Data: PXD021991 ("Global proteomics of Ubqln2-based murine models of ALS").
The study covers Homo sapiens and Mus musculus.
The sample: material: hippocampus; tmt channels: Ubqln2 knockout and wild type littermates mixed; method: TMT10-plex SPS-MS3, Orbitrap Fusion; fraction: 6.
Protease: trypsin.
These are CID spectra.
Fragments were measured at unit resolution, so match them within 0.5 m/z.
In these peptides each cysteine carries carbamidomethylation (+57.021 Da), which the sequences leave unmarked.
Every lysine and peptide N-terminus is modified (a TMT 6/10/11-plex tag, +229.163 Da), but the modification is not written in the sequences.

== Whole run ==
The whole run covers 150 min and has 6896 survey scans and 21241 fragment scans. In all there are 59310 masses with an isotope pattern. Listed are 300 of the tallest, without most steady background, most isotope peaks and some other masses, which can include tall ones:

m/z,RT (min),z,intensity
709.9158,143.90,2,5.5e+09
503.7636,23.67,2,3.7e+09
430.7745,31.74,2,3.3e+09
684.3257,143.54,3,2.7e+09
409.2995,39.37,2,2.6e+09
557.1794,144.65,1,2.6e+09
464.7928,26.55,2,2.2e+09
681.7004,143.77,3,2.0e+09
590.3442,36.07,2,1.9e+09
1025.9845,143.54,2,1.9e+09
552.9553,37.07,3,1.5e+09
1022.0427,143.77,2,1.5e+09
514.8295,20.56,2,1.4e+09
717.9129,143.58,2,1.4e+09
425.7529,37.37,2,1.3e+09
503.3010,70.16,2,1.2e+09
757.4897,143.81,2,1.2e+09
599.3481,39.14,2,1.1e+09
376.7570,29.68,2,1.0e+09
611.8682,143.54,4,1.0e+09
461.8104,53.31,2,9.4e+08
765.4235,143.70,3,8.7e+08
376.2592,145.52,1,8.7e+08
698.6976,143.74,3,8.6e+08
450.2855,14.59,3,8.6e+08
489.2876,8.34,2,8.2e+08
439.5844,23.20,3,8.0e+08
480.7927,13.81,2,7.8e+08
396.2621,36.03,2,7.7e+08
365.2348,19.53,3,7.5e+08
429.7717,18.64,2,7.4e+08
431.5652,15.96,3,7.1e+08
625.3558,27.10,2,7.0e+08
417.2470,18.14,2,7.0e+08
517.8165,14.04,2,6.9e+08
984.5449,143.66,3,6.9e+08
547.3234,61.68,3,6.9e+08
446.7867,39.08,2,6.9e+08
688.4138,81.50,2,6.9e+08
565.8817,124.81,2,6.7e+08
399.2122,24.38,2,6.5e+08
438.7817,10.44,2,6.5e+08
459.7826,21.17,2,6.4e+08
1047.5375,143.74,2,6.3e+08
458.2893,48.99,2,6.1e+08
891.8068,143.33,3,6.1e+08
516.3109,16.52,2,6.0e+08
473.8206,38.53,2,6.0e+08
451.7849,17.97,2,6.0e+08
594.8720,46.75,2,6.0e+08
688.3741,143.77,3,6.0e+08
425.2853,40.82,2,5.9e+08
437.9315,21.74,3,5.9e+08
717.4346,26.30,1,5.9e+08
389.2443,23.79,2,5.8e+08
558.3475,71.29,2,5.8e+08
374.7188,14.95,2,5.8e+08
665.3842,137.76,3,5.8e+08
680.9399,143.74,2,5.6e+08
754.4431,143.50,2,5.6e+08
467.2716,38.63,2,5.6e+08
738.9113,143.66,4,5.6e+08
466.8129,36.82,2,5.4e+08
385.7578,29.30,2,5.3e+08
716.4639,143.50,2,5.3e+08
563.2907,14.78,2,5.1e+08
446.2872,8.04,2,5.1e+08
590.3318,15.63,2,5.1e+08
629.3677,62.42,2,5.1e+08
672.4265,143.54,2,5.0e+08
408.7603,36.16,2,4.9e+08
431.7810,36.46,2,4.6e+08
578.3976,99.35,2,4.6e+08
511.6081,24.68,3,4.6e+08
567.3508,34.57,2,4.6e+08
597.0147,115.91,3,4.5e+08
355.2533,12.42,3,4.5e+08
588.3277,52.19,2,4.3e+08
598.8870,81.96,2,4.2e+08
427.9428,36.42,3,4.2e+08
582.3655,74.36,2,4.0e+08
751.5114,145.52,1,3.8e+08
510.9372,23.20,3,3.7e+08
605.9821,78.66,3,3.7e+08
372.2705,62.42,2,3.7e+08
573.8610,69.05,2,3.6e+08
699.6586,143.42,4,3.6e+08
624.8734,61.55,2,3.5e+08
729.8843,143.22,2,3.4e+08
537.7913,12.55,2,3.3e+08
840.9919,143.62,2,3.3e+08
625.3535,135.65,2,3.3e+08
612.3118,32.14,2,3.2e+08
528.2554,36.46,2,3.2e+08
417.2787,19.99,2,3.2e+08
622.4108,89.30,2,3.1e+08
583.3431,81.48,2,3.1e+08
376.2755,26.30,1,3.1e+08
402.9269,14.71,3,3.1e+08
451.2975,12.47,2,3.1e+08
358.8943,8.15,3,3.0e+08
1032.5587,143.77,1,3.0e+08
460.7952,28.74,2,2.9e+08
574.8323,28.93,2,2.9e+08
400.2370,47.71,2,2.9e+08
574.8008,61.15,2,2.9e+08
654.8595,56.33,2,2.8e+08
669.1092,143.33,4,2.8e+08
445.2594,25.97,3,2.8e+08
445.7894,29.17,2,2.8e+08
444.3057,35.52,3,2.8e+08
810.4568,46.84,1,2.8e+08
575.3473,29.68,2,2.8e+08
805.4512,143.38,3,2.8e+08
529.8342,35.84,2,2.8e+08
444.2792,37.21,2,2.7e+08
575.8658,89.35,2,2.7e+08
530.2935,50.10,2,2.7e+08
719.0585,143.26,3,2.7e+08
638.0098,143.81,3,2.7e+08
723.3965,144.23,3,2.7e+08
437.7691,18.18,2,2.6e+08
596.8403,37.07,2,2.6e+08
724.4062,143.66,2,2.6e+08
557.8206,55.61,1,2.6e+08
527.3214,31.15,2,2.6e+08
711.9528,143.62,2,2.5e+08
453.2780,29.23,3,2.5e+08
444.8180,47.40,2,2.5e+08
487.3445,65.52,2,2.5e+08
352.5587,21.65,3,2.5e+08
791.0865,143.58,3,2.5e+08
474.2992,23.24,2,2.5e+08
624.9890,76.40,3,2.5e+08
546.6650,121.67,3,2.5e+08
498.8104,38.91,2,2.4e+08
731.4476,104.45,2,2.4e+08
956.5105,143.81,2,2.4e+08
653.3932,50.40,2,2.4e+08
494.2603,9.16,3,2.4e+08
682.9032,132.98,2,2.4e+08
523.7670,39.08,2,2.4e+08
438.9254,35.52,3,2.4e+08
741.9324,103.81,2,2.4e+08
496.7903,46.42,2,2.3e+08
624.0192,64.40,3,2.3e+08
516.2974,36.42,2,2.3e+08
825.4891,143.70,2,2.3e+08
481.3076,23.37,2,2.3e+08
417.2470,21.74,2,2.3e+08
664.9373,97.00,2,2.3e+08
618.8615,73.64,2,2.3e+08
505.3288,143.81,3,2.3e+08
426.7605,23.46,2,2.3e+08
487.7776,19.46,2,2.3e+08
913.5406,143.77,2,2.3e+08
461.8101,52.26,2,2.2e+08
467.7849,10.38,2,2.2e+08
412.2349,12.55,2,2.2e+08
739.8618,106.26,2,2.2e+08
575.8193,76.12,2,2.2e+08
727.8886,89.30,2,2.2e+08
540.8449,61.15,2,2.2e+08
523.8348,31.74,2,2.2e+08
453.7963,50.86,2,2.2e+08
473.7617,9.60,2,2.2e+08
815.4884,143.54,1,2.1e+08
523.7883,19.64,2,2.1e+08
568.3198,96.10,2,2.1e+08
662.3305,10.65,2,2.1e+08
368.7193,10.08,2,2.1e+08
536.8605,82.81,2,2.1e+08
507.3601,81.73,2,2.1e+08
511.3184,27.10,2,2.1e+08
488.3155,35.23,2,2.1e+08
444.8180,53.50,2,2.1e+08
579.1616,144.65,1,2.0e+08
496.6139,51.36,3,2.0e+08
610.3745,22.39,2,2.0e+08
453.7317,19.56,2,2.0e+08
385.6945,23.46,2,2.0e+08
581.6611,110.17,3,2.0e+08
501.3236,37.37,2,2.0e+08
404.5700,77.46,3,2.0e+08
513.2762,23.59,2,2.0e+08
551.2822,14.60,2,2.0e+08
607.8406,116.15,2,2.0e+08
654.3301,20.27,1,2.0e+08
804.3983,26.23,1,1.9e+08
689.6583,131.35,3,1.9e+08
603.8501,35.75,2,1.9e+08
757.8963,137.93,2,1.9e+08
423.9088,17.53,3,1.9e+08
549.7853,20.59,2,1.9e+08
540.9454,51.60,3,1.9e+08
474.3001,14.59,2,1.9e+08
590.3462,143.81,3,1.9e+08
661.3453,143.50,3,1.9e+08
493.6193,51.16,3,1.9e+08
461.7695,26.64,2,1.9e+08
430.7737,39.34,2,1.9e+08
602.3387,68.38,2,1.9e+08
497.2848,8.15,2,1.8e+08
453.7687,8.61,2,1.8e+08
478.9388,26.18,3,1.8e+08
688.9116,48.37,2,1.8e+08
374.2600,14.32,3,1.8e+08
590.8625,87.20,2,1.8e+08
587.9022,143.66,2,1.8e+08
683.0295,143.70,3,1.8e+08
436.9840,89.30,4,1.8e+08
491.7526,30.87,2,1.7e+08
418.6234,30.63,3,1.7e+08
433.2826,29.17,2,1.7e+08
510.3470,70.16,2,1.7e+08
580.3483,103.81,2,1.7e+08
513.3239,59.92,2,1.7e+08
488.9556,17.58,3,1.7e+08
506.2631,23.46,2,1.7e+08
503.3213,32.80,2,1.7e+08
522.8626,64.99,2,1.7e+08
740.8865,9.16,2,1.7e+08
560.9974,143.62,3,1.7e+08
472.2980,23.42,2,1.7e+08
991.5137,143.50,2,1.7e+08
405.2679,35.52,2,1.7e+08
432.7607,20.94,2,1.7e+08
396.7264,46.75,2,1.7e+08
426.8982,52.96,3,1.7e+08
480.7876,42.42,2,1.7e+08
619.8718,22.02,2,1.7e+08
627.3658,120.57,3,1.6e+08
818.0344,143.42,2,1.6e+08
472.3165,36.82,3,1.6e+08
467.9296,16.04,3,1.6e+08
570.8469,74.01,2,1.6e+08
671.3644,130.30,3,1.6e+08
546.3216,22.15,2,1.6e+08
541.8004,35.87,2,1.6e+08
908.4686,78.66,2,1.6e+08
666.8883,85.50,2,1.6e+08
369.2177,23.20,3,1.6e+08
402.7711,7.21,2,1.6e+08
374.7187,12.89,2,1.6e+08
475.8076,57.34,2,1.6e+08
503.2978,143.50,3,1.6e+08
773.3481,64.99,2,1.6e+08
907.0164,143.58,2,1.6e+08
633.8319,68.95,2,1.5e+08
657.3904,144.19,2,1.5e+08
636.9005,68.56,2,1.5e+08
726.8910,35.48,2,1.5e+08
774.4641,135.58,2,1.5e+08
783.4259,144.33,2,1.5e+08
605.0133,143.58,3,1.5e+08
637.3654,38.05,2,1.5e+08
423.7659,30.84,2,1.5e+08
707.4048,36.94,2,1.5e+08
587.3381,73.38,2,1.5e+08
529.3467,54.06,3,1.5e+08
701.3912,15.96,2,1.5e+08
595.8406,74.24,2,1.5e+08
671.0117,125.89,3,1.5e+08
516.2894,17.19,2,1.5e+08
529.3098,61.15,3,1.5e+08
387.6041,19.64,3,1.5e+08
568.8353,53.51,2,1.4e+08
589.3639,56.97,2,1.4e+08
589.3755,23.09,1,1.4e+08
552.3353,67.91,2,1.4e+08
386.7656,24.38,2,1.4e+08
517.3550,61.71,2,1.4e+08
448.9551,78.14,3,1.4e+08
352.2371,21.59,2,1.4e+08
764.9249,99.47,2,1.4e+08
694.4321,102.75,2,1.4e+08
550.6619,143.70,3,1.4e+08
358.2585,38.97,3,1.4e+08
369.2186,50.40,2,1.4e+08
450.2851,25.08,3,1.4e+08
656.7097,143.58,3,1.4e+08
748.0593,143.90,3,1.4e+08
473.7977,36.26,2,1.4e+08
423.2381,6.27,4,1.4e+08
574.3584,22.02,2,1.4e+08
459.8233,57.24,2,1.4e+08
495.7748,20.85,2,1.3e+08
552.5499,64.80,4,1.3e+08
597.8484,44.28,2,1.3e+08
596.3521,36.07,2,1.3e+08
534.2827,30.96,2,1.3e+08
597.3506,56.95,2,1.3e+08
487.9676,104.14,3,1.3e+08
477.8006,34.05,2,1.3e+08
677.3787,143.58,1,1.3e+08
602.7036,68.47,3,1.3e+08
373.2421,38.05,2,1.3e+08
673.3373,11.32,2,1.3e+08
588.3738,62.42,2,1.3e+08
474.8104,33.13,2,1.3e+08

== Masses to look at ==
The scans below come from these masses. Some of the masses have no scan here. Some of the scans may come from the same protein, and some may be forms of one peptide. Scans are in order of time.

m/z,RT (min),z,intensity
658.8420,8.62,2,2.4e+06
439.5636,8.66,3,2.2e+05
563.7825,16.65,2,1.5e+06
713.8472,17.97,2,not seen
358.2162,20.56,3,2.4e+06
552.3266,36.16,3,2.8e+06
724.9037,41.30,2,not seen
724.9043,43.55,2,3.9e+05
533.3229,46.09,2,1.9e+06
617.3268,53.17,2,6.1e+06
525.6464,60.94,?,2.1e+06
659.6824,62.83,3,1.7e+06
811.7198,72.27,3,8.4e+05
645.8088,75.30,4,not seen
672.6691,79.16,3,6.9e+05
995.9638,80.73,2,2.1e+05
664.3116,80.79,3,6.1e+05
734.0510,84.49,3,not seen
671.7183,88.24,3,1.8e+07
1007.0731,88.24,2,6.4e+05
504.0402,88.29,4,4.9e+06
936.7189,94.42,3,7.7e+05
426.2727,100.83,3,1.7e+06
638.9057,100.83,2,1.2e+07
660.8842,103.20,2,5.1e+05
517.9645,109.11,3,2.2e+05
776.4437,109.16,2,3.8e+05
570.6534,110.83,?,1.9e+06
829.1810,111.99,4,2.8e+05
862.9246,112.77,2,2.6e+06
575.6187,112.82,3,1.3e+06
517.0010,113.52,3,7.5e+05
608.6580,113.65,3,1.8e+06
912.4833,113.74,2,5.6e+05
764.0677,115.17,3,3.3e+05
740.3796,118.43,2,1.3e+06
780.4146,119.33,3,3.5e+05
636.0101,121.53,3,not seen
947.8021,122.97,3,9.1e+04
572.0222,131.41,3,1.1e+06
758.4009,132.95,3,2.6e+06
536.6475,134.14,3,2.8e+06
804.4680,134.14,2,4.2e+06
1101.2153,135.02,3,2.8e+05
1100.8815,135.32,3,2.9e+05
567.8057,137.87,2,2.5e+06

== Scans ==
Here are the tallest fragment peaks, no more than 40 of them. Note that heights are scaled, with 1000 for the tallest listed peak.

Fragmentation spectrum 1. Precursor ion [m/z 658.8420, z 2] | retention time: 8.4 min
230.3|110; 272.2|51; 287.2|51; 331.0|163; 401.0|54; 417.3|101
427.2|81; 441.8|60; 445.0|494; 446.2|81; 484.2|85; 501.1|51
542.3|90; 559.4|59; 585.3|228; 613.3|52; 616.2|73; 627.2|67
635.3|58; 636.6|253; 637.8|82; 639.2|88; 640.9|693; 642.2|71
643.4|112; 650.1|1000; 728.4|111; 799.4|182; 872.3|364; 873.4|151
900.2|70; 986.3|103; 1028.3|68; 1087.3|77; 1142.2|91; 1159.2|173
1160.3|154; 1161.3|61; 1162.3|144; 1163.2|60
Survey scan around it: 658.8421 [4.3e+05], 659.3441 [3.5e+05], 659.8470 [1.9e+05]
Peptide call: TNPDAATQNR
Conf.: firm
Source protein: Gamma-aminobutyric acid type B receptor subunit 2 (Gabbr2, Q80T41)
Ions assigned: y8 872.3; y9 986.3; b1 331.0; b2 445.0; b3 542.3; b5 728.4; b6 799.4; b7 900.2; b8 1028.3; b9 1142.2; y2-NH3 272.2; y4-NH3 501.1; y6-H2O 642.2; b2-H2O 427.2; b4-H2O 639.2; y3 or a2 417.3; precursor-H2O 2+ 650.1; b2 isotope 446.2; y8 isotope 873.4

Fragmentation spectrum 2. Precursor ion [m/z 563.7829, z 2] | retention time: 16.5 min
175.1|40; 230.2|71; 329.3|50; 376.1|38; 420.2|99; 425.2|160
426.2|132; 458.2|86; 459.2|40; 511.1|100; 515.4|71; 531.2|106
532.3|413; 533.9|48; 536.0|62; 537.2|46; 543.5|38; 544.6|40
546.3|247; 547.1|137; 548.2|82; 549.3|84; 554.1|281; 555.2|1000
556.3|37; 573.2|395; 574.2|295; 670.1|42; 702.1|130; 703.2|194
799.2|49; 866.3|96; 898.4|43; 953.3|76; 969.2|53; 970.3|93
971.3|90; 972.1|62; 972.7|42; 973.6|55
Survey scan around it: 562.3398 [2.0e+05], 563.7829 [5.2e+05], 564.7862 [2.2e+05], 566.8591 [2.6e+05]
Peptide call: VQ[+0.9840]DEYSR
Conf.: firm
Source protein: Synaptic vesicle glycoprotein 2A (Sv2a, Q9JIS5)
Ions assigned: y1 175.1; y3 425.2; y4 554.1; b1 329.3; b2 458.2; b3 573.2; b4 702.1; y4-NH3 537.2

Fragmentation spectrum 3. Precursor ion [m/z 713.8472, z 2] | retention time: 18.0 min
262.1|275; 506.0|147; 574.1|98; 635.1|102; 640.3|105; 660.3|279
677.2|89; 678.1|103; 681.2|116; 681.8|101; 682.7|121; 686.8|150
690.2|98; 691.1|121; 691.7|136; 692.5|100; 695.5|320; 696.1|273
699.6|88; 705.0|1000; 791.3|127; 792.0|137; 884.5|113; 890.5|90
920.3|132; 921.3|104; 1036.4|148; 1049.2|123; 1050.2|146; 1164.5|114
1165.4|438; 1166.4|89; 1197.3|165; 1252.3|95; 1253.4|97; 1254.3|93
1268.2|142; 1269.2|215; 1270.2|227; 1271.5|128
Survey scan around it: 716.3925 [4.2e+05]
Peptide call: FEENGTQESR selected as M+1
Conf.: firm
Source protein: Guanylate cyclase soluble subunit beta-1 (Gucy1b1, O54865)
Ions assigned: y2 262.1; y6 677.2; y7 791.3; y8 920.3; y9 1049.2; b2 506.0; b3 635.1; b8 1164.5; y6-NH3 660.3

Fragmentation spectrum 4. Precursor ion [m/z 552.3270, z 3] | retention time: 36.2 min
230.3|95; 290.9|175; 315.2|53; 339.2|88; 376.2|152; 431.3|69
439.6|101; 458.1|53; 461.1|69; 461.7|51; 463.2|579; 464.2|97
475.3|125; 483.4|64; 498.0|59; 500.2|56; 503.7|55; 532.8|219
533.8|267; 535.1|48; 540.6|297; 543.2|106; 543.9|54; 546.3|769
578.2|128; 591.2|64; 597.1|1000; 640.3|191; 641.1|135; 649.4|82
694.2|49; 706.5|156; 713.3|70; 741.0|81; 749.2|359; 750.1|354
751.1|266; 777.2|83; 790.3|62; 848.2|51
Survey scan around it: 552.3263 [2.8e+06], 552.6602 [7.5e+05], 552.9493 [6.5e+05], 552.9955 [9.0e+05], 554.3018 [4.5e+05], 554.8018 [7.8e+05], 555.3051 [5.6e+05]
Peptide call: ASGGFGKESK
Conf.: fair
Source protein: Leucine-rich repeat protein SHOC-2 (Shoc2, O88520), if the peptide is right
Ions assigned: y1 376.2; y2 463.2; y4 2+ 475.3; b5 649.4; b6 706.5; b7 2+ 532.8; b8 2+ 597.1; b9 2+ 640.3; precursor-H2O 3+ 546.3; y2 isotope 464.2

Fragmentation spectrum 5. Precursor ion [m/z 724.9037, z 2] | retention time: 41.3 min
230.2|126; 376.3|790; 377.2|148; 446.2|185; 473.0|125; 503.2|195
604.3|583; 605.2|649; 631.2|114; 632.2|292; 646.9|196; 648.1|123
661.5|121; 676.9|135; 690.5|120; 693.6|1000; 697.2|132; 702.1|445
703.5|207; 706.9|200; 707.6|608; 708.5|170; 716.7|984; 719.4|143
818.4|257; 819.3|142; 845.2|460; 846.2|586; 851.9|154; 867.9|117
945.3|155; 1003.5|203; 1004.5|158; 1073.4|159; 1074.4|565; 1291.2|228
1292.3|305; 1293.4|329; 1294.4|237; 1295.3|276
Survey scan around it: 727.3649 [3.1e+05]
Peptide call: SEGQVDVEK
Conf.: firm
Source protein: Ryanodine receptor 2 (Ryr2, E9Q401)
Ions assigned: y1 376.3; y3 604.3; y4 719.4; y5 818.4; y7 1003.5; b2 446.2; b3 503.2; b4 631.2; b8 1073.4; precursor-NH3 2+ 716.7; y1 isotope 377.2; y5 isotope 819.3; y7 isotope 1004.5

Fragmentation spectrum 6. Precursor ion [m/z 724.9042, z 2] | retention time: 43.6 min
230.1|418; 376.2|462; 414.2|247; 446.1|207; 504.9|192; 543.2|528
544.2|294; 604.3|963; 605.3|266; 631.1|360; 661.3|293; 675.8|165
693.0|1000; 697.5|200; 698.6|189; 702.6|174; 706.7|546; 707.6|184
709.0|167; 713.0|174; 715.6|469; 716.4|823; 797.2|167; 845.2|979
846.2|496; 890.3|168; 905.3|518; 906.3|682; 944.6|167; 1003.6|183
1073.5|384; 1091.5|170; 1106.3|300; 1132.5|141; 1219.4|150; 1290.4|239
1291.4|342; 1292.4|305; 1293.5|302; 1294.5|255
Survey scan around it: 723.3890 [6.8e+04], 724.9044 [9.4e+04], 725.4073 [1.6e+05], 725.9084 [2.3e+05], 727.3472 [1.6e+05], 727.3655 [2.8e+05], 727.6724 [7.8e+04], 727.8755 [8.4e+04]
Same precursor as scan 5, but 2 min later. Recurring here: scan 5's b2, b4, b8, y1, y3 and y7.
Peptide call: SEGQVDVEK
Conf.: firm
Source protein: Ryanodine receptor 2 (Ryr2, E9Q401)
Ions assigned: y1 376.2; y2 504.9; y3 604.3; y7 1003.6; y8 1132.5; b2 446.1; b4 631.1; b6 845.2; b7 944.6; b8 1073.5; precursor-H2O 2+ 715.6; y3 isotope 605.3; b6 isotope 846.2

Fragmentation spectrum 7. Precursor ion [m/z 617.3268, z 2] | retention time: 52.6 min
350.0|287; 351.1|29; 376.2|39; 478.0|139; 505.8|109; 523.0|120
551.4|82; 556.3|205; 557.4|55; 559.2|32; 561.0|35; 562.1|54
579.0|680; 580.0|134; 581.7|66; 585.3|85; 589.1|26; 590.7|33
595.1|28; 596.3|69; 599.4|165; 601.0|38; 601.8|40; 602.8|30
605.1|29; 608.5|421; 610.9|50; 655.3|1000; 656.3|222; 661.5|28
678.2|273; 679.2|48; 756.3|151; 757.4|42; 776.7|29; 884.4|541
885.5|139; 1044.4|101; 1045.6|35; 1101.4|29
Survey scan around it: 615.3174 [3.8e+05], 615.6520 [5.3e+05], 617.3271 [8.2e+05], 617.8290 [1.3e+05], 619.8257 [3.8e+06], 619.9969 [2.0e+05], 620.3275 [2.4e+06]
Peptide call: NLVVTQCGN
Conf.: firm
Source protein: Guanylate cyclase soluble subunit beta-1 (Gucy1b1, O54865)
Ions assigned: y3 350.0; y4 478.0; y5 579.0; y6 678.2; b3 556.3; b4 655.3; b5 756.3; b6 884.4; b7 1044.4; b8 1101.4; y5-H2O 561.0; y5-NH3 562.1; precursor-H2O 2+ 608.5; y3 isotope 351.1; b3 isotope 557.4; y5 isotope 580.0; b4 isotope 656.3; y6 isotope 679.2; b5 isotope 757.4; b6 isotope 885.5; b7 isotope 1045.6

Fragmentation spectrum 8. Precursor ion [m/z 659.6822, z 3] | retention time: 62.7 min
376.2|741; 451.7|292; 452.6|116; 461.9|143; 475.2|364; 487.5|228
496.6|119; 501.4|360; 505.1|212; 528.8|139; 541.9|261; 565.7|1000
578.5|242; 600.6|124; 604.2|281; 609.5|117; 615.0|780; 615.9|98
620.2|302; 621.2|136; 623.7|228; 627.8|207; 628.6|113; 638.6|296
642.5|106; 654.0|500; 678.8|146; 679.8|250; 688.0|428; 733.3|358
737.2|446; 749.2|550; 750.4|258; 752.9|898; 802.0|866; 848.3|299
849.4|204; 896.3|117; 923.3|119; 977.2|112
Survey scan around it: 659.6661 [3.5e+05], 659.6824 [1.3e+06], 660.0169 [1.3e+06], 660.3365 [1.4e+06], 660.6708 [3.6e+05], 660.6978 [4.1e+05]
Peptide call: EYHSVGVQVEDEK
Conf.: firm
Source protein: Disks large-associated protein 2 (Dlgap2, Q8BJ42)
Ions assigned: y1 376.2; y2 505.1; y3 620.2; y4 749.2; y5 848.3; b6 2+ 451.7; b7 2+ 501.4; b8 2+ 565.7; b9 2+ 615.0; b10 2+ 679.8; b11 2+ 737.2; y3 isotope 621.2; y5 isotope 849.4

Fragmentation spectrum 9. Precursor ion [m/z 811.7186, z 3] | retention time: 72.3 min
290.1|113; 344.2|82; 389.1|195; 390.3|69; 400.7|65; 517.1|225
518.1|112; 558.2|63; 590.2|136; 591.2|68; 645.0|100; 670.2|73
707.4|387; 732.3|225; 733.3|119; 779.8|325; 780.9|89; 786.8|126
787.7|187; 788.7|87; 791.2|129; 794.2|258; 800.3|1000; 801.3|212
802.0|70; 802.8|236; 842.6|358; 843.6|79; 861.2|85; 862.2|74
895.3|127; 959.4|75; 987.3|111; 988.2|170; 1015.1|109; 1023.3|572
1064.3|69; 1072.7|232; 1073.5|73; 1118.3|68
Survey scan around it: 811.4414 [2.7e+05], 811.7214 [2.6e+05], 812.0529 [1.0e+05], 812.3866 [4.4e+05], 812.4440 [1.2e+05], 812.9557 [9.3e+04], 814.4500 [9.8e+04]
Peptide call: VTCPLPDDTENTESQGAVDR
Conf.: good
Source protein: Secretion-regulating guanine nucleotide exchange factor (Sergef, Q80YD6)
Ions assigned: y2 290.1; y3 389.1; y5 517.1; y7 732.3; y8 861.2; b3 590.2; b4 2+ 344.2; b5 800.3; b5 2+ 400.7; b12 2+ 786.8; b14 2+ 895.3; b15 2+ 959.4; b16 2+ 987.3; b17 2+ 1023.3; b18 2+ 1072.7; b13-H2O 2+ 842.6; y3 isotope 390.3; b3 isotope 591.2; y7 isotope 733.3; b5 isotope 801.3

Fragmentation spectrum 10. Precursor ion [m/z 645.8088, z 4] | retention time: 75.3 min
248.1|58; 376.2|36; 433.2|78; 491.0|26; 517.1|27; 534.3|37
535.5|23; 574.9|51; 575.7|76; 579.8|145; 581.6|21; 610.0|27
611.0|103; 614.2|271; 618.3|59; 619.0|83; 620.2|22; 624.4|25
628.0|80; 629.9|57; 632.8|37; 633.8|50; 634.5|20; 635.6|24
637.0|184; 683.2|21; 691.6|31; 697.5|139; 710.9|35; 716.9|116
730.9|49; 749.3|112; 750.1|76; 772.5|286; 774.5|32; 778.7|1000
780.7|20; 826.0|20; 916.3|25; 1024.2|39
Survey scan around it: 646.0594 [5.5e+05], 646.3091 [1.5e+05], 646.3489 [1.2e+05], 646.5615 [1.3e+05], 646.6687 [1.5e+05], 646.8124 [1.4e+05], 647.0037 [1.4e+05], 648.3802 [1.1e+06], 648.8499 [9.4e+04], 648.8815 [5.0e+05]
Peptide call: SCSGVMEFSTSGHAYTDTGK
Conf.: good
Source protein: a variant or close relative of Non-selective voltage-gated ion channel VDAC3 (Vdac3, Q60931)
Ions assigned: y1 376.2; y2 433.2; y3 534.3; y19-H2O 3+ 749.3

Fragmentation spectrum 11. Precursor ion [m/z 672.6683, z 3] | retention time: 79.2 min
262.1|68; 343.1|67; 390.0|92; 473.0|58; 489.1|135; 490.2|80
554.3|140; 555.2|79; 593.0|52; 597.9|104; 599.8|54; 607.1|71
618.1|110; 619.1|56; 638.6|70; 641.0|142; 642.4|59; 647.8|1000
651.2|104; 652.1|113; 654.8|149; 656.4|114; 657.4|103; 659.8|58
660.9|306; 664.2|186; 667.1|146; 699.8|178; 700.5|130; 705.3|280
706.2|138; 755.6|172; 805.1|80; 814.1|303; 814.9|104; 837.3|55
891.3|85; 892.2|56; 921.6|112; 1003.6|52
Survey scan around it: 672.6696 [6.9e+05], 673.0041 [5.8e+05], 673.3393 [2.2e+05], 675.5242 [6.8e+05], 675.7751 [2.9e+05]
Peptide call: LPSCSSTYSVSEVQSR
Conf.: good
Source protein: Gephyrin (Gphn, Q8BUV3)
Ions assigned: y2 262.1; y3 390.0; y4 489.1; y5 618.1; y6 705.3; y8 891.3; y15 2+ 837.3; b1 343.1; b11 2+ 699.8; b13 2+ 814.1; b15 2+ 921.6; b8-H2O 2+ 554.3; b9-H2O 2+ 597.9; b10-H2O 2+ or b10-NH3 2+ 647.8; b10 2+ or y12-H2O 2+ 656.4; y5 isotope 619.1; y6 isotope 706.2; y8 isotope 892.2

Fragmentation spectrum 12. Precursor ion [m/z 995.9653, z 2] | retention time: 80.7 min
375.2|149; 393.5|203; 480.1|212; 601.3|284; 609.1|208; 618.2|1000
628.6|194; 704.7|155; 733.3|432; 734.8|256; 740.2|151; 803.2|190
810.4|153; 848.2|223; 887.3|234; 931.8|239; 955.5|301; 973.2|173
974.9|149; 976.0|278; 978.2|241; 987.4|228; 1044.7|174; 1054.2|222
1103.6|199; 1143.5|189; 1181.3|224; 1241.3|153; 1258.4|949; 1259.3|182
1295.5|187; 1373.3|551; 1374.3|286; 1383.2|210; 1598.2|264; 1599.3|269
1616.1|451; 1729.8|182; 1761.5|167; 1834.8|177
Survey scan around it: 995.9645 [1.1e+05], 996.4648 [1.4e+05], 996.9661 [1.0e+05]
Peptide call: YSESNFSVDDQDLSR
Conf.: firm
Source protein: Brefeldin A-inhibited guanine nucleotide-exchange protein 3 (Arfgef3, Q3UGY8)
Ions assigned: y3 375.2; y5 618.2; y6 733.3; y7 848.2; y10 1181.3; y11 1295.5; b2 480.1; b3 609.1; b5 810.4; b8 1143.5; b9 1258.4; b10 1373.3; b9-NH3 1241.3; b9 isotope 1259.3; b10 isotope 1374.3

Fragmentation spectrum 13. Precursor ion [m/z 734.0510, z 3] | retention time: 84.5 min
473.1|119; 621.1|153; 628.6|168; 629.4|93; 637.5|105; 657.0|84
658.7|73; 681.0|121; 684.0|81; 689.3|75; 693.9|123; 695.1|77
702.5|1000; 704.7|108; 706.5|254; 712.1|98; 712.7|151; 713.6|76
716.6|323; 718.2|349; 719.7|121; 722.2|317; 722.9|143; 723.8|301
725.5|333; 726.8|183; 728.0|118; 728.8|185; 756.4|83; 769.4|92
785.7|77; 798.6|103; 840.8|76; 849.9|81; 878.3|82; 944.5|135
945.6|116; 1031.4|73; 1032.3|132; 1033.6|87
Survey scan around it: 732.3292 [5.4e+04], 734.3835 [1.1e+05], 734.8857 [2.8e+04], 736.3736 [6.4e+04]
Peptide call: ENDLSIMHSPSASEPK
Conf.: good
Source protein: Astrotactin-1 (Astn1, Q61137)
Ions assigned: y4 689.3; y7 944.5; y8 1031.4; b7 1032.3; b9 2+ 628.6; b12 2+ 756.4; y2 or b2 473.1

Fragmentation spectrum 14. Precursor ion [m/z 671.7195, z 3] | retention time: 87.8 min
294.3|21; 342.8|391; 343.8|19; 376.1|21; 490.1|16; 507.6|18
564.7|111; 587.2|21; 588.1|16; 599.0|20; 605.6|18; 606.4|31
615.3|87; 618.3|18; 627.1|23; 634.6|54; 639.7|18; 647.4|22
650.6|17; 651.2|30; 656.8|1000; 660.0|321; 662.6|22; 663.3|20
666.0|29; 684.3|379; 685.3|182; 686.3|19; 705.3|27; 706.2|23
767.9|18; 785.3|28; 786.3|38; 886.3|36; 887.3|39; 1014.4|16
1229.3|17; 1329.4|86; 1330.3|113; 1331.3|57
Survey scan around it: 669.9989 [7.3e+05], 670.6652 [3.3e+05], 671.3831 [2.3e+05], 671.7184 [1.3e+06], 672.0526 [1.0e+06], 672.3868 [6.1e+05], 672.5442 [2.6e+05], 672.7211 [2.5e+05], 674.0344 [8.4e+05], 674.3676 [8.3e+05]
Peptide call: AAVGVTGNDITTPPNK
Conf.: firm
Source protein: Isoform 4 of Microtubule-associated protein 4 (Map4, P27546-4) (or a close relative)
Ions assigned: y1 376.1; y3 587.2; y3 2+ 294.3; y4 684.3; y4 2+ 342.8; y6 886.3; b9 1014.4; b10 2+ 564.7; b12 1329.4; y9 2+ or b11 2+ 615.3; b12-H2O 2+ or b12-NH3 2+ 656.8; y4 isotope 685.3

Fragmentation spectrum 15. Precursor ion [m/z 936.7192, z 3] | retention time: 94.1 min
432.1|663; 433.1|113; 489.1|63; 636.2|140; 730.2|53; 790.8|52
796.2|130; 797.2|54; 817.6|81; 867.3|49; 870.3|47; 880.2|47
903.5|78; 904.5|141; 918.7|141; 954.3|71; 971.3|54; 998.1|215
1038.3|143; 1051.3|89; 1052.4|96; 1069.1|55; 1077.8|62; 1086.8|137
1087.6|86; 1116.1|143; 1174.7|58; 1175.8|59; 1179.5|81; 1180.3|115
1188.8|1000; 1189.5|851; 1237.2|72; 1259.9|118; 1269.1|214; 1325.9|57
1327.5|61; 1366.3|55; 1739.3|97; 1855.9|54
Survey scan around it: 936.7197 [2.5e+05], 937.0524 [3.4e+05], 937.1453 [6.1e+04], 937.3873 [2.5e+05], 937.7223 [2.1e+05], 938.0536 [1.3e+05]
Peptide call: VCGPSSSFGEEDEEDSACGFCPR
Conf.: firm
Source protein: DDHD domain containing 1 (Ddhd1, F8WIJ5)
Ions assigned: y3 432.1; y5 636.2; y6 796.2; y7 867.3; y8 954.3; y9 1069.1; y11 1327.5; b2 489.1; b5 730.2; b7 904.5; b11 1366.3; b16 2+ 971.3; b18 2+ 1086.8; b20 2+ 1188.8; b21 2+ 1269.1; y9-NH3 1052.4; b15-H2O 2+ 918.7; b17-H2O 2+ 998.1; b18-H2O 2+ 1077.8; b21-H2O 2+ 1259.9; b8 or y9-H2O 1051.3; y10-H2O or b20-H2O 2+ 1180.3; y3 isotope 433.1; y6 isotope 797.2

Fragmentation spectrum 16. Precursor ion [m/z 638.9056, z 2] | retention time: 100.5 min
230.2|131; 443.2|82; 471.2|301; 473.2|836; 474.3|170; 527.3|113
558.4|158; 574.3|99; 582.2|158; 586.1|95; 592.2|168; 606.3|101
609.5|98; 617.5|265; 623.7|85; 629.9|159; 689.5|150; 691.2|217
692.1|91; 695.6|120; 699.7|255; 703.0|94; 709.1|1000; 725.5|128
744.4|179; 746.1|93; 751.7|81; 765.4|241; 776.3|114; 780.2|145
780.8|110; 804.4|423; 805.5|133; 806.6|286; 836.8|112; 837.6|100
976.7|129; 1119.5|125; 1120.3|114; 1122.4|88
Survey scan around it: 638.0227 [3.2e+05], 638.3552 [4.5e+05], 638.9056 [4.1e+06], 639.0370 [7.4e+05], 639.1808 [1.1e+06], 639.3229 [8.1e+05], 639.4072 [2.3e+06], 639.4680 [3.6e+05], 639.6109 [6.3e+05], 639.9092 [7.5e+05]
Peptide call: AGLYGLPK
Conf.: good
Source protein: Fatty acid synthase (Fasn, P19096)
Ions assigned: y2 473.2; y5 806.6; y7 976.7; b3 471.2; b5 691.2; b6 804.4; a3 443.2; precursor-H2O 2+ 629.9; y2 isotope 474.3; b5 isotope 692.1; b6 isotope 805.5

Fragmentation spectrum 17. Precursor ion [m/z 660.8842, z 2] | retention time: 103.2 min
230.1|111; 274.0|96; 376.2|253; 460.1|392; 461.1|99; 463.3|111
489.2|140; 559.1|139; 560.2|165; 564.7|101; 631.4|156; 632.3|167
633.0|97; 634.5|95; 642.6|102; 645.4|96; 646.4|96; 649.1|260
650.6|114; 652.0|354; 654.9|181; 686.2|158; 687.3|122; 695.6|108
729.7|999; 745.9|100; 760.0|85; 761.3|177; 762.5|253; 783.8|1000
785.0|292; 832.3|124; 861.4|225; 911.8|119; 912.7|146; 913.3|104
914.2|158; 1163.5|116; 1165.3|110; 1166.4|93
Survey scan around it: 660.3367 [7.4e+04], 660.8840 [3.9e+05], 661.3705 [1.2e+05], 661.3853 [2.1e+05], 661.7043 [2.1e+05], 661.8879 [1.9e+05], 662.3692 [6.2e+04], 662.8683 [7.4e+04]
Peptide call: DDVMAALK
Conf.: firm
Source protein: tRNA wybutosine-synthesizing protein 3 homolog (Tyw3, Q8BSA9)
Ions assigned: y1 376.2; y2 489.2; y3 560.2; y4 631.4; y5 762.5; y6 861.4; b2 460.1; b3 559.1; b5 761.3; b6 832.3; precursor-H2O 2+ 652.0; b2 isotope 461.1

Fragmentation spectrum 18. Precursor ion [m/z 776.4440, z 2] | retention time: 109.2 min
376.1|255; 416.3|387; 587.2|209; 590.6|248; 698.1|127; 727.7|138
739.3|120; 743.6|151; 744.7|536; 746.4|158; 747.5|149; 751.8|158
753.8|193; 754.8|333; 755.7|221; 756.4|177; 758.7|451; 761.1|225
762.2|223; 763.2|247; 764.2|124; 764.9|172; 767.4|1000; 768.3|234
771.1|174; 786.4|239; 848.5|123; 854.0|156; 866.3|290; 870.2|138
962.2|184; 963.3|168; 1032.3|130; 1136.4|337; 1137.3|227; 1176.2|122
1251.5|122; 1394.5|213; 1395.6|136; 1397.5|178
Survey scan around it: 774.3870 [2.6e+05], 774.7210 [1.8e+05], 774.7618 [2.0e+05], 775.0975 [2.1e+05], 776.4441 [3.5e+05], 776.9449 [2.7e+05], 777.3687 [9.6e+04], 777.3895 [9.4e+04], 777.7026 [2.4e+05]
Peptide call: ADGNVFETIK
Conf.: firm
Source protein: WD repeat domain 17 (Wdr17, E9Q271)
Ions assigned: y1 376.1; y5 866.3; y8 1136.4; y9 1251.5; b2 416.3; b4 587.2; b7 962.2; y5-H2O 848.5; precursor-H2O 2+ 767.4; y8 isotope 1137.3

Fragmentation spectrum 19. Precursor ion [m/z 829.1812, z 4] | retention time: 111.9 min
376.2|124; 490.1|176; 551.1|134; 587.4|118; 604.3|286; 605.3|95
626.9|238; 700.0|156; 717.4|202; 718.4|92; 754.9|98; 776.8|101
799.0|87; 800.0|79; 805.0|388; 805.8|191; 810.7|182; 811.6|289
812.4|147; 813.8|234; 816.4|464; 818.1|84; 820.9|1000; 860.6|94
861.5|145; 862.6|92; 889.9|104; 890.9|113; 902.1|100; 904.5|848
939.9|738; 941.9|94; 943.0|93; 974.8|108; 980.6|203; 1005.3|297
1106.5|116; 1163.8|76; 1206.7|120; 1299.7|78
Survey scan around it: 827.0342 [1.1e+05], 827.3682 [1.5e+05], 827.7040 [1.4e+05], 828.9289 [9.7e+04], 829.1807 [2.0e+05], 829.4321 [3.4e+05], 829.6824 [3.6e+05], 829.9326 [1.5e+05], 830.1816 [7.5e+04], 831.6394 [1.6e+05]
Peptide call: EKN[+0.9840]GLVSSCSVTGVMSDNSGQLNNK
Conf.: good
Source protein: Isoform 4 of Microtubule-associated protein 4 (Map4, P27546-4) (or a close relative)
Ions assigned: y1 376.2; y2 490.1; y3 604.3; y4 717.4; y23 2+ 1299.7; b6 2+ 551.1; b12 2+ 861.5; b13 2+ 889.9; b14 2+ 939.9; b15 2+ 1005.3; b17 2+ 1106.5; b19 2+ 1206.7; y3 isotope 605.3; y4 isotope 718.4

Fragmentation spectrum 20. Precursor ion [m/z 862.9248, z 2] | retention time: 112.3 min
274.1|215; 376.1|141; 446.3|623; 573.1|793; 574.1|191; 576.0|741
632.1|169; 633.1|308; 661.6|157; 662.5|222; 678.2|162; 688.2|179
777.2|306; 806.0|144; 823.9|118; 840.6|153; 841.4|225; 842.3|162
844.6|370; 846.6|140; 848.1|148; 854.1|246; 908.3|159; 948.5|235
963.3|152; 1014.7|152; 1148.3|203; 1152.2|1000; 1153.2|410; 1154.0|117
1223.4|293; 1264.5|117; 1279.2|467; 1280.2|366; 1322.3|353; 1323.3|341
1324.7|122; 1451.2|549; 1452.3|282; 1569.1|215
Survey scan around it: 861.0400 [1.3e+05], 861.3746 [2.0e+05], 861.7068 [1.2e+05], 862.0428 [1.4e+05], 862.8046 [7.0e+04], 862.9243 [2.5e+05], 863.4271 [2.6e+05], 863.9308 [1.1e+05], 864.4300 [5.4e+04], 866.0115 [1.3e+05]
Peptide call: TDMTVMEDAVEVR
Conf.: firm
Source protein: Astrotactin-1 (Astn1, Q61137)
Ions assigned: y2 274.1; y5 573.1; y6 688.2; y8 948.5; y10 1148.3; y11 1279.2; b2 446.3; b4 678.2; b5 777.2; b6 908.3; b8 1152.2; b9 1223.4; b10 1322.3; b11 1451.2; precursor-H2O 2+ 854.1; y5 isotope 574.1; b8 isotope 1153.2; y11 isotope 1280.2; b10 isotope 1323.3; b11 isotope 1452.3

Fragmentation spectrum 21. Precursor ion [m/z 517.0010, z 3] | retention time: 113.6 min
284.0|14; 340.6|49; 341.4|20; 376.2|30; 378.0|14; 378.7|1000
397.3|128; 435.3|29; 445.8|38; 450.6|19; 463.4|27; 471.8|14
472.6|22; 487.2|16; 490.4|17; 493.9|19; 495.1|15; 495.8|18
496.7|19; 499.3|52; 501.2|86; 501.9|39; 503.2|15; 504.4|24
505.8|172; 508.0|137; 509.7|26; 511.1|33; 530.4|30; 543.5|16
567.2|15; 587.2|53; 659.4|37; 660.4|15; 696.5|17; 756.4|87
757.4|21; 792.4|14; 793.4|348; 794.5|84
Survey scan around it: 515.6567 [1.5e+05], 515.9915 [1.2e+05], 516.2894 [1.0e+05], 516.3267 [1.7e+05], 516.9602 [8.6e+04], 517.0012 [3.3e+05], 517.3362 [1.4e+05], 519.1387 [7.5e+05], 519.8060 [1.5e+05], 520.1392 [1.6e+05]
Peptide call: SIHILPPSVK
Conf.: firm
Source protein: Leucine-rich repeat protein SHOC-2 (Shoc2, O88520)
Ions assigned: y1 376.2; y4 659.4; y5 756.4; y5 2+ 378.7; y6 2+ 435.3; b4 2+ 340.6; b5 793.4; b5 2+ 397.3; b6 2+ 445.8; b9 2+ 587.2; precursor-H2O 3+ 511.1; y4 isotope 660.4; y5 isotope 757.4; b5 isotope 794.5

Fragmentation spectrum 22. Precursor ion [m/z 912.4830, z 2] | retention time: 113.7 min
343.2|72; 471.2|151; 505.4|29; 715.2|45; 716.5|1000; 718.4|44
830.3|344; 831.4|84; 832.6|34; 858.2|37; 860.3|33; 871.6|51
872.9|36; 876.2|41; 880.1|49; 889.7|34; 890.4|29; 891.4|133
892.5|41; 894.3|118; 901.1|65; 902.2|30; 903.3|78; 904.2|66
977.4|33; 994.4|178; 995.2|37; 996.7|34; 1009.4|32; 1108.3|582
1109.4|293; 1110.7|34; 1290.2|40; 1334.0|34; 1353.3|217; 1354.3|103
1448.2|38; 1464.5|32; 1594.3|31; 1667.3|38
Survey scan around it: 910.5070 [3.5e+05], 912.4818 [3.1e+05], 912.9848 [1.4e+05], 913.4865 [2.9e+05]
Peptide call: LQPFDYDPNEK
Conf.: firm
Source protein: Vesicle-associated membrane protein-associated protein B (Vapb, Q9QY76) (or a close relative)
Ions assigned: y2 505.4; y4 716.5; y6 994.4; y9 1353.3; b1 343.2; b2 471.2; b4 715.2; b5 830.3; b7 1108.3; y6-NH3 977.4; y10-NH3 1464.5; y6 isotope 995.2; y9 isotope 1354.3

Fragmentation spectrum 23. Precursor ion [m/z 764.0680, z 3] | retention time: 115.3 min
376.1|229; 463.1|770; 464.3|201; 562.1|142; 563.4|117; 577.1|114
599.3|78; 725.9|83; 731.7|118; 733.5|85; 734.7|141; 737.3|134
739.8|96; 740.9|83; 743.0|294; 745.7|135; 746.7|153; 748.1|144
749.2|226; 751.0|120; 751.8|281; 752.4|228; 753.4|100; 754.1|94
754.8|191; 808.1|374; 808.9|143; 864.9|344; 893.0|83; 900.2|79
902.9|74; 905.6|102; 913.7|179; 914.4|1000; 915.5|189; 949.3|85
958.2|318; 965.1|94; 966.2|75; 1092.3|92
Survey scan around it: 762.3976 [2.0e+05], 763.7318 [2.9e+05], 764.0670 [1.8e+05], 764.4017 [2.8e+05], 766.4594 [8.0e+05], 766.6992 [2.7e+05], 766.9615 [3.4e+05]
Peptide call: YLAGCGLQSCQM[+15.9949]LVSK selected as M+1
Conf.: fair
Source protein: Ryanodine receptor 2 (Ryr2, E9Q401), if the peptide is right
Ions assigned: y1 376.1; y2 463.1; y3 562.1; y8 2+ 599.3; b3 577.1; b8 1092.3; b11 2+ 734.7; b12 2+ 808.1; b14 2+ 914.4; y2 isotope 464.3

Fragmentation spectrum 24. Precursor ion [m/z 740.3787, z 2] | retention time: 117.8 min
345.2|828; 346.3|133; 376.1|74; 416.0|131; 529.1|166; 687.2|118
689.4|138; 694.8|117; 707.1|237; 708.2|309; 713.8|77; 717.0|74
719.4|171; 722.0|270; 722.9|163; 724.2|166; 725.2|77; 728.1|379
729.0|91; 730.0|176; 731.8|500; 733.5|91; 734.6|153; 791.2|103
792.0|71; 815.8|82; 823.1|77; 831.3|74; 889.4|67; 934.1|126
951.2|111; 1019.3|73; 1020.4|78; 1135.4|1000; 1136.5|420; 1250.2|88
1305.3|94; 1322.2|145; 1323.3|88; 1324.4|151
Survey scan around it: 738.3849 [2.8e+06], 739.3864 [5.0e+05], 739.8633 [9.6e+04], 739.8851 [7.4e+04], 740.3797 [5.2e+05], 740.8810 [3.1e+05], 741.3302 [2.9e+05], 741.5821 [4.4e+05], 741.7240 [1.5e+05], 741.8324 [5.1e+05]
Peptide call: DAICMSLDGLR
Conf.: firm
Source protein: Brefeldin A-inhibited guanine nucleotide-exchange protein 3 (Arfgef3, Q3UGY8)
Ions assigned: y7 791.2; y8 951.2; y10 1135.4; b2 416.0; b3 529.1; b4 689.4; b7 1020.4; b10 1305.3; b6-H2O 889.4; y3 or b1 345.2; y10 isotope 1136.5

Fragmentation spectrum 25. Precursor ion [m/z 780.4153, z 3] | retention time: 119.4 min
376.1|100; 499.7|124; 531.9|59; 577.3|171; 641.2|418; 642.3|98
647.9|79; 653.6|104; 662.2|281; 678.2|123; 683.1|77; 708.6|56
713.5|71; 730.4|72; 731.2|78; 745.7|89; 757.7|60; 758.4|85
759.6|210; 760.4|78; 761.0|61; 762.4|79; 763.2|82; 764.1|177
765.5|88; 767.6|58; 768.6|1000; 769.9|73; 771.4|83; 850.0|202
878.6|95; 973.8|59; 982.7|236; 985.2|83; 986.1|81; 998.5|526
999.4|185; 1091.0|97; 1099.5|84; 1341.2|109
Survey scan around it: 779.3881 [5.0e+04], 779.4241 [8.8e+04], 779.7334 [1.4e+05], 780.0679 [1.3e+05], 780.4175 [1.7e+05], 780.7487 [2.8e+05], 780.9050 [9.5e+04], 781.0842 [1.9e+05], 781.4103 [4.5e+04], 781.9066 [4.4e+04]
Peptide call: GGPSLPCSPASTPTSPSALGIR
Conf.: tentative
Source protein: E3 ubiquitin-protein ligase NEURL1 (Neurl1, Q923S6), if the peptide is right
Ions assigned: y7 713.5; y10 998.5; y10 2+ 499.7; y11 1099.5; y14 2+ 678.2; y17 2+ 850.0; b5 641.2; b10 2+ 577.3; b12-H2O 2+ 662.2; b5 isotope 642.3; y10 isotope 999.4

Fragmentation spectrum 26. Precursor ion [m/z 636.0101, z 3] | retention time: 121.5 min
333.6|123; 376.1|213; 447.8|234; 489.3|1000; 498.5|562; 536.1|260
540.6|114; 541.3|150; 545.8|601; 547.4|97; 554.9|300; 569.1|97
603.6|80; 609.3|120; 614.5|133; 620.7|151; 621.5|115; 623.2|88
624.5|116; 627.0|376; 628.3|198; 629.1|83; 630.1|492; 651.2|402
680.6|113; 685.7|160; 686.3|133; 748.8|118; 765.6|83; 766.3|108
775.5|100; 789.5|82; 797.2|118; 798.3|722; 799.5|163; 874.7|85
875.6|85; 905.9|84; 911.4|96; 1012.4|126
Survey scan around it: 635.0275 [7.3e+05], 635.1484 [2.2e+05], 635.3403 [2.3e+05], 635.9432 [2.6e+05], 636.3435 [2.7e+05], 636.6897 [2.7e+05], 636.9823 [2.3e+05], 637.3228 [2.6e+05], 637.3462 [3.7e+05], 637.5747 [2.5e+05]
Peptide call: ELGHVETIFDCK
Conf.: firm
Source protein: WD repeat domain 17 (Wdr17, E9Q271)
Ions assigned: y1 376.1; y2 536.1; y3 651.2; y4 798.3; y5 911.4; y6 1012.4; y8 2+ 620.7; b4 2+ 333.6; b6 2+ 447.8; b7 2+ 498.5; b8 2+ 554.9; b9 2+ 628.3; b10 2+ 685.7; b7-H2O 2+ 489.3; b8-H2O 2+ 545.8; precursor-H2O 3+ 630.1

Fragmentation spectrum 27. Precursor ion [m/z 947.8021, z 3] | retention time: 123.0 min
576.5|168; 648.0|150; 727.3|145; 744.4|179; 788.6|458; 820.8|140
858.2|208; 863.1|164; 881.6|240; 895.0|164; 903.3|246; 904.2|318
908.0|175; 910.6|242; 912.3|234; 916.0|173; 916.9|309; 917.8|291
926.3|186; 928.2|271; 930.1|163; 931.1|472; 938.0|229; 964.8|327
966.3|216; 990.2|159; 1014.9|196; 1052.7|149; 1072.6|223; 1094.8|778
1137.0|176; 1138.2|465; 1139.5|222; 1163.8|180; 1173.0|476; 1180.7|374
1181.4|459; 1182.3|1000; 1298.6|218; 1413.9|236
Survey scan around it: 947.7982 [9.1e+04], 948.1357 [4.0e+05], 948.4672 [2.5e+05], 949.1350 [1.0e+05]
Peptide call: no confident match

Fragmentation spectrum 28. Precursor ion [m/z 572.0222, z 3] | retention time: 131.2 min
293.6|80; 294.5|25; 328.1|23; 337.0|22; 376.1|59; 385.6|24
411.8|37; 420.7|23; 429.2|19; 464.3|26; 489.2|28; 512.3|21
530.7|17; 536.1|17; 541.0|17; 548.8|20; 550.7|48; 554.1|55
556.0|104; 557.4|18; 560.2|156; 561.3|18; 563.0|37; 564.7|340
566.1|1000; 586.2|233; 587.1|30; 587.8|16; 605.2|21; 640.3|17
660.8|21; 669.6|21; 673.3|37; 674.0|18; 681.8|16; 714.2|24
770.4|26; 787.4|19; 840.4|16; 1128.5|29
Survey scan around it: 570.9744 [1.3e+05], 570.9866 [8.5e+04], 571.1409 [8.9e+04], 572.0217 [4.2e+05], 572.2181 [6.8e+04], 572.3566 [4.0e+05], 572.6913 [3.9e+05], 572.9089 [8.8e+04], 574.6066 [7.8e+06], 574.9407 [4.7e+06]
Peptide call: LTPVSLSNSPIK
Conf.: firm
Source protein: Transcriptional regulator ATRX (Atrx, Q61687)
Ions assigned: y1 376.1; y2 489.2; y3 586.2; y3 2+ 293.6; y4 673.3; y4 2+ 337.0; y5 787.4; b4 640.3; b6 840.4; b6 2+ 420.7; b7 2+ 464.3; b9 1128.5; b9 2+ 564.7; y5-NH3 770.4; b6-H2O 2+ 411.8; b8-H2O 2+ 512.3; b9-H2O 2+ 556.0; b11-H2O 2+ 660.8; precursor-H2O 3+ 566.1

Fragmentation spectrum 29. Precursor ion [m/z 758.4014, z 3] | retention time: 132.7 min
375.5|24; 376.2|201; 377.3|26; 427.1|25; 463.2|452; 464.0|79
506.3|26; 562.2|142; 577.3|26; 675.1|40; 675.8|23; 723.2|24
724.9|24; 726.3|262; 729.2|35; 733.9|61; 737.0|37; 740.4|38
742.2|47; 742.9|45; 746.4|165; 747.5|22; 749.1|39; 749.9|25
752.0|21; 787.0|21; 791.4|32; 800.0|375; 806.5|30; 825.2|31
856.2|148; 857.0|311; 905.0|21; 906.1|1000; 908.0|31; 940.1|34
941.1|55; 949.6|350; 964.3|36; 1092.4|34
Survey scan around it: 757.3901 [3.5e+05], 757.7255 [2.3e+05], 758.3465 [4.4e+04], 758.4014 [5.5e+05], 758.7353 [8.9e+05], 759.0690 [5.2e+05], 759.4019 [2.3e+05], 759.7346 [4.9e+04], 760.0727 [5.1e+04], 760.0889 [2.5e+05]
Peptide call: YLAGCGLQSCQMLVSK
Conf.: firm
Source protein: Ryanodine receptor 2 (Ryr2, E9Q401)
Ions assigned: y1 376.2; y2 463.2; y3 562.2; y11 2+ 740.4; b2 506.3; b3 577.3; b7 964.3; b8 1092.4; b12 2+ 800.0; b13 2+ 856.2; b14 2+ 906.1; b15 2+ 949.6; y1 isotope 377.3; y2 isotope 464.0

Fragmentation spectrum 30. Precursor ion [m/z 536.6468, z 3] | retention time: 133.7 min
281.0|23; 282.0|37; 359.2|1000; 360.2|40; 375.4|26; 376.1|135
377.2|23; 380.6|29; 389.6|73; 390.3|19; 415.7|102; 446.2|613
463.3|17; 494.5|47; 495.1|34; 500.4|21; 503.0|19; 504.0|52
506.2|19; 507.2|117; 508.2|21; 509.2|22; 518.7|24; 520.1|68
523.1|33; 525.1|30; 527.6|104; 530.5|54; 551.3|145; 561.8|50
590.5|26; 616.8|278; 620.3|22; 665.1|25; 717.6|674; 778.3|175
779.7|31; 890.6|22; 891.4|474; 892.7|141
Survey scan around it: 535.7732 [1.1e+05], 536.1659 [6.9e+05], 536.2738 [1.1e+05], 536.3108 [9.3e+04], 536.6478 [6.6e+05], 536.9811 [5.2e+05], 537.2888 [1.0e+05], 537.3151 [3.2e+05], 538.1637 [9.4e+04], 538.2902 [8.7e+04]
Peptide call: SSCTIIPLMK
Conf.: firm
Source protein: Fatty acid synthase (Fasn, P19096)
Ions assigned: y2 507.2; y3 620.3; y4 717.6; y5 2+ 415.7; b4 665.1; b5 778.3; b6 891.4; b6 2+ 446.2; b8 2+ 551.3; b9 2+ 616.8; b5-H2O 2+ 380.6; y4 2+ or y1-NH3 359.2; y1 or a2 376.1; y2 isotope 508.2

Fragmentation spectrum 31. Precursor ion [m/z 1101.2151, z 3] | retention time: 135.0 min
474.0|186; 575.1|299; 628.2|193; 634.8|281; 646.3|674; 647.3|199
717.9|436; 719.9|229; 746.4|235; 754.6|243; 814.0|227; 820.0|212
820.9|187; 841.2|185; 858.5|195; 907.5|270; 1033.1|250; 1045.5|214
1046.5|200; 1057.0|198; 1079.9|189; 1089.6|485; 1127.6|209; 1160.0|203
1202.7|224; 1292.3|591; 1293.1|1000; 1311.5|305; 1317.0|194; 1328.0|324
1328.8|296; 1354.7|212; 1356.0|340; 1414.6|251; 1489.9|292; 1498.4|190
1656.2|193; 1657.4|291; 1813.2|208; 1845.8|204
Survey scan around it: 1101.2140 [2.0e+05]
Peptide call: SFDYVNGGQASTSIGVGTEGVTN[+0.9840]LAATNANR
Conf.: speculative
Alternatives: SFDYVNGGQASTSIGVGTEGVTNLAATNANR selected as M+1 (speculative); SFDYVN[+0.9840]GGQASTSIGVGTEGVTNLAATNANR (speculative); SFDYVNGGQASTSIGVGTEGVTNLAATN[+0.9840]ANR (speculative)
Either deamidation, or the instrument picked a heavier isotope.
Source protein: Hyccin 2 (Hycc2, Q8C729), if the peptide is right
Ions assigned under the best match: y4 474.0; y5 575.1; y6 646.3; y12 1202.7; y15 1489.9; y19 1845.8; b10 2+ 634.8; b16 1813.2; b24 2+ 1293.1; y6-H2O 628.2; y11-H2O 1127.6; b29-H2O 2+ 1498.4; b27 2+ or y14-H2O 1414.6; y6 isotope 647.3

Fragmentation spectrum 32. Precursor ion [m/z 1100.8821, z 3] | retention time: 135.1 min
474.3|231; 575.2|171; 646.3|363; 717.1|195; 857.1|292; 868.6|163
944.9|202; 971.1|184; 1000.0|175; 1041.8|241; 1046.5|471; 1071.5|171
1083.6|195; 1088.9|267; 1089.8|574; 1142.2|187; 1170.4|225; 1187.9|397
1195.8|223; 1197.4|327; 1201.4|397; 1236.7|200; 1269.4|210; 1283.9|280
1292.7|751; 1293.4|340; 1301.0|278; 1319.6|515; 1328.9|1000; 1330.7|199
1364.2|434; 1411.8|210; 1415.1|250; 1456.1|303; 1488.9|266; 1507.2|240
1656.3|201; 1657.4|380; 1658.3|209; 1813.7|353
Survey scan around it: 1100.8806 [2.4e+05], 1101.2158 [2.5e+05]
Peptide call: SFDYVNGGQASTSIGVGTEGVTNLAATNANR
Conf.: good
Source protein: Hyccin 2 (Hycc2, Q8C729)
Ions assigned: y4 474.3; y5 575.2; y6 646.3; y7 717.1; y12 1201.4; y13 1330.7; y15 1488.9; b9 1197.4; b24 2+ 1292.7; b29 2+ 1507.2; b19-H2O 2+ 1041.8; b24-H2O 2+ 1283.9

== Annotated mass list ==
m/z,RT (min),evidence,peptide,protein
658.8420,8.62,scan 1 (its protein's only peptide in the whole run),TNPDAATQNR,Gabbr2 (rests on one peptide)
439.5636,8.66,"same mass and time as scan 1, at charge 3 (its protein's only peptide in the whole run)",TNPDAATQNR,Gabbr2 (rests on one peptide)
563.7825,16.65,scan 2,VQ[+0.9840]DEYSR,Sv2a
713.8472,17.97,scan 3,FEENGTQESR selected as M+1,Gucy1b1
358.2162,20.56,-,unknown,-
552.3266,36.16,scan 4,ASGGFGKESK (uncertain),"Shoc2, if the peptide is right"
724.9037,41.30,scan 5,SEGQVDVEK,Ryr2
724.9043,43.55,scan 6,SEGQVDVEK,Ryr2
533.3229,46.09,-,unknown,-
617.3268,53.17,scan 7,NLVVTQCGN,Gucy1b1
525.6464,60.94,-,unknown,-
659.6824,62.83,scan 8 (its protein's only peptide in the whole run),EYHSVGVQVEDEK,Dlgap2 (rests on one peptide)
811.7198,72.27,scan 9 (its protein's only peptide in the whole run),VTCPLPDDTENTESQGAVDR,Sergef (rests on one peptide)
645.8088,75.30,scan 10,SCSGVMEFSTSGHAYTDTGK,a variant or close relative of Vdac3
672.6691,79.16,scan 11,LPSCSSTYSVSEVQSR,Gphn
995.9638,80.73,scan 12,YSESNFSVDDQDLSR,Arfgef3
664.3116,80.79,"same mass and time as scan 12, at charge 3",YSESNFSVDDQDLSR,Arfgef3
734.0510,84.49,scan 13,ENDLSIMHSPSASEPK,Astn1
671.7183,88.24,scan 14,AAVGVTGNDITTPPNK,Map4 (or a close relative)
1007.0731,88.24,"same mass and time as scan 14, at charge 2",AAVGVTGNDITTPPNK,Map4 (or a close relative)
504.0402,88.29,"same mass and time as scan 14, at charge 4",AAVGVTGNDITTPPNK,Map4 (or a close relative)
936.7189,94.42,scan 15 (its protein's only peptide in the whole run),VCGPSSSFGEEDEEDSACGFCPR,Ddhd1 (rests on one peptide)
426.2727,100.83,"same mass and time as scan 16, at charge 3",AGLYGLPK,Fasn
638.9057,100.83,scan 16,AGLYGLPK,Fasn
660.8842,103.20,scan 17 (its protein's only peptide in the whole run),DDVMAALK,Tyw3 (rests on one peptide)
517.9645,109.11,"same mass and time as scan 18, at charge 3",ADGNVFETIK,Wdr17
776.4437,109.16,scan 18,ADGNVFETIK,Wdr17
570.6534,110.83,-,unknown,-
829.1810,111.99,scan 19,EKN[+0.9840]GLVSSCSVTGVMSDNSGQLNNK,Map4 (or a close relative)
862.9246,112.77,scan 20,TDMTVMEDAVEVR,Astn1
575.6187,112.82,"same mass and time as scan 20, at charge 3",TDMTVMEDAVEVR,Astn1
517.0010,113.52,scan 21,SIHILPPSVK,Shoc2
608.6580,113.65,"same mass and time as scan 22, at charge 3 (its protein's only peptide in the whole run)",LQPFDYDPNEK,Vapb (or a close relative) (rests on one peptide)
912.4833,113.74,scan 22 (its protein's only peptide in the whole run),LQPFDYDPNEK,Vapb (or a close relative) (rests on one peptide)
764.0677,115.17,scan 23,YLAGCGLQSCQM[+15.9949]LVSK selected as M+1 (uncertain),"Ryr2, if the peptide is right"
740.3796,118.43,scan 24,DAICMSLDGLR,Arfgef3
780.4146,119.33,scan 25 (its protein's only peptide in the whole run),GGPSLPCSPASTPTSPSALGIR (uncertain),"Neurl1, if the peptide is right (rests on one peptide)"
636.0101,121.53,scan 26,ELGHVETIFDCK,Wdr17
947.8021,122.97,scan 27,unknown,-
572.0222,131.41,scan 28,LTPVSLSNSPIK,Atrx
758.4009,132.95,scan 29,YLAGCGLQSCQMLVSK,Ryr2
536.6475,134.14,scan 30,SSCTIIPLMK,Fasn
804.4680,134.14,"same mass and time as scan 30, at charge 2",SSCTIIPLMK,Fasn
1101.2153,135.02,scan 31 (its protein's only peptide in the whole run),SFDYVNGGQASTSIGVGTEGVTN[+0.9840]LAATNANR (only a guess),"Hycc2, if the peptide is right (rests on one peptide)"
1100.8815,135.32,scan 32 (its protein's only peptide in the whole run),SFDYVNGGQASTSIGVGTEGVTNLAATNANR,Hycc2 (rests on one peptide)
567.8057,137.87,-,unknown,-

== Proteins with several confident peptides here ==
- Scans 3 and 7: 2 peptides of Guanylate cyclase soluble subunit beta-1 (Gucy1b1, O54865). These scans cover residues 198-207 and 226-234 of its 620 residues.
- Scans 5, 6 and 29: 2 peptides of Ryanodine receptor 2 (Ryr2, E9Q401). These scans cover residues 89-97 and 2267-2282 of its 4966 residues. Scan 23 may belong here too.
- Scans 12 and 24: 2 peptides of Brefeldin A-inhibited guanine nucleotide-exchange protein 3 (Arfgef3, Q3UGY8). These scans cover residues 587-601 and 905-915 of its 2170 residues.
- Scans 13 and 20: 2 peptides of Astrotactin-1 (Astn1, Q61137). These scans cover residues 50-65 and 575-587 of its 1302 residues.
- Scans 14 and 19: 2 peptides of Isoform 4 of Microtubule-associated protein 4 (Map4, P27546-4). These scans cover residues 205-229 and 494-509 of its 902 residues. Each could also come from a close relative.
- Scans 16 and 30: 2 peptides of Fatty acid synthase (Fasn, P19096). These scans cover residues 42-49 and 777-786 of its 2504 residues.
- Scans 18 and 26: 2 peptides of WD repeat domain 17 (Wdr17, E9Q271). These scans cover residues 389-400 and 1091-1100 of its 1322 residues.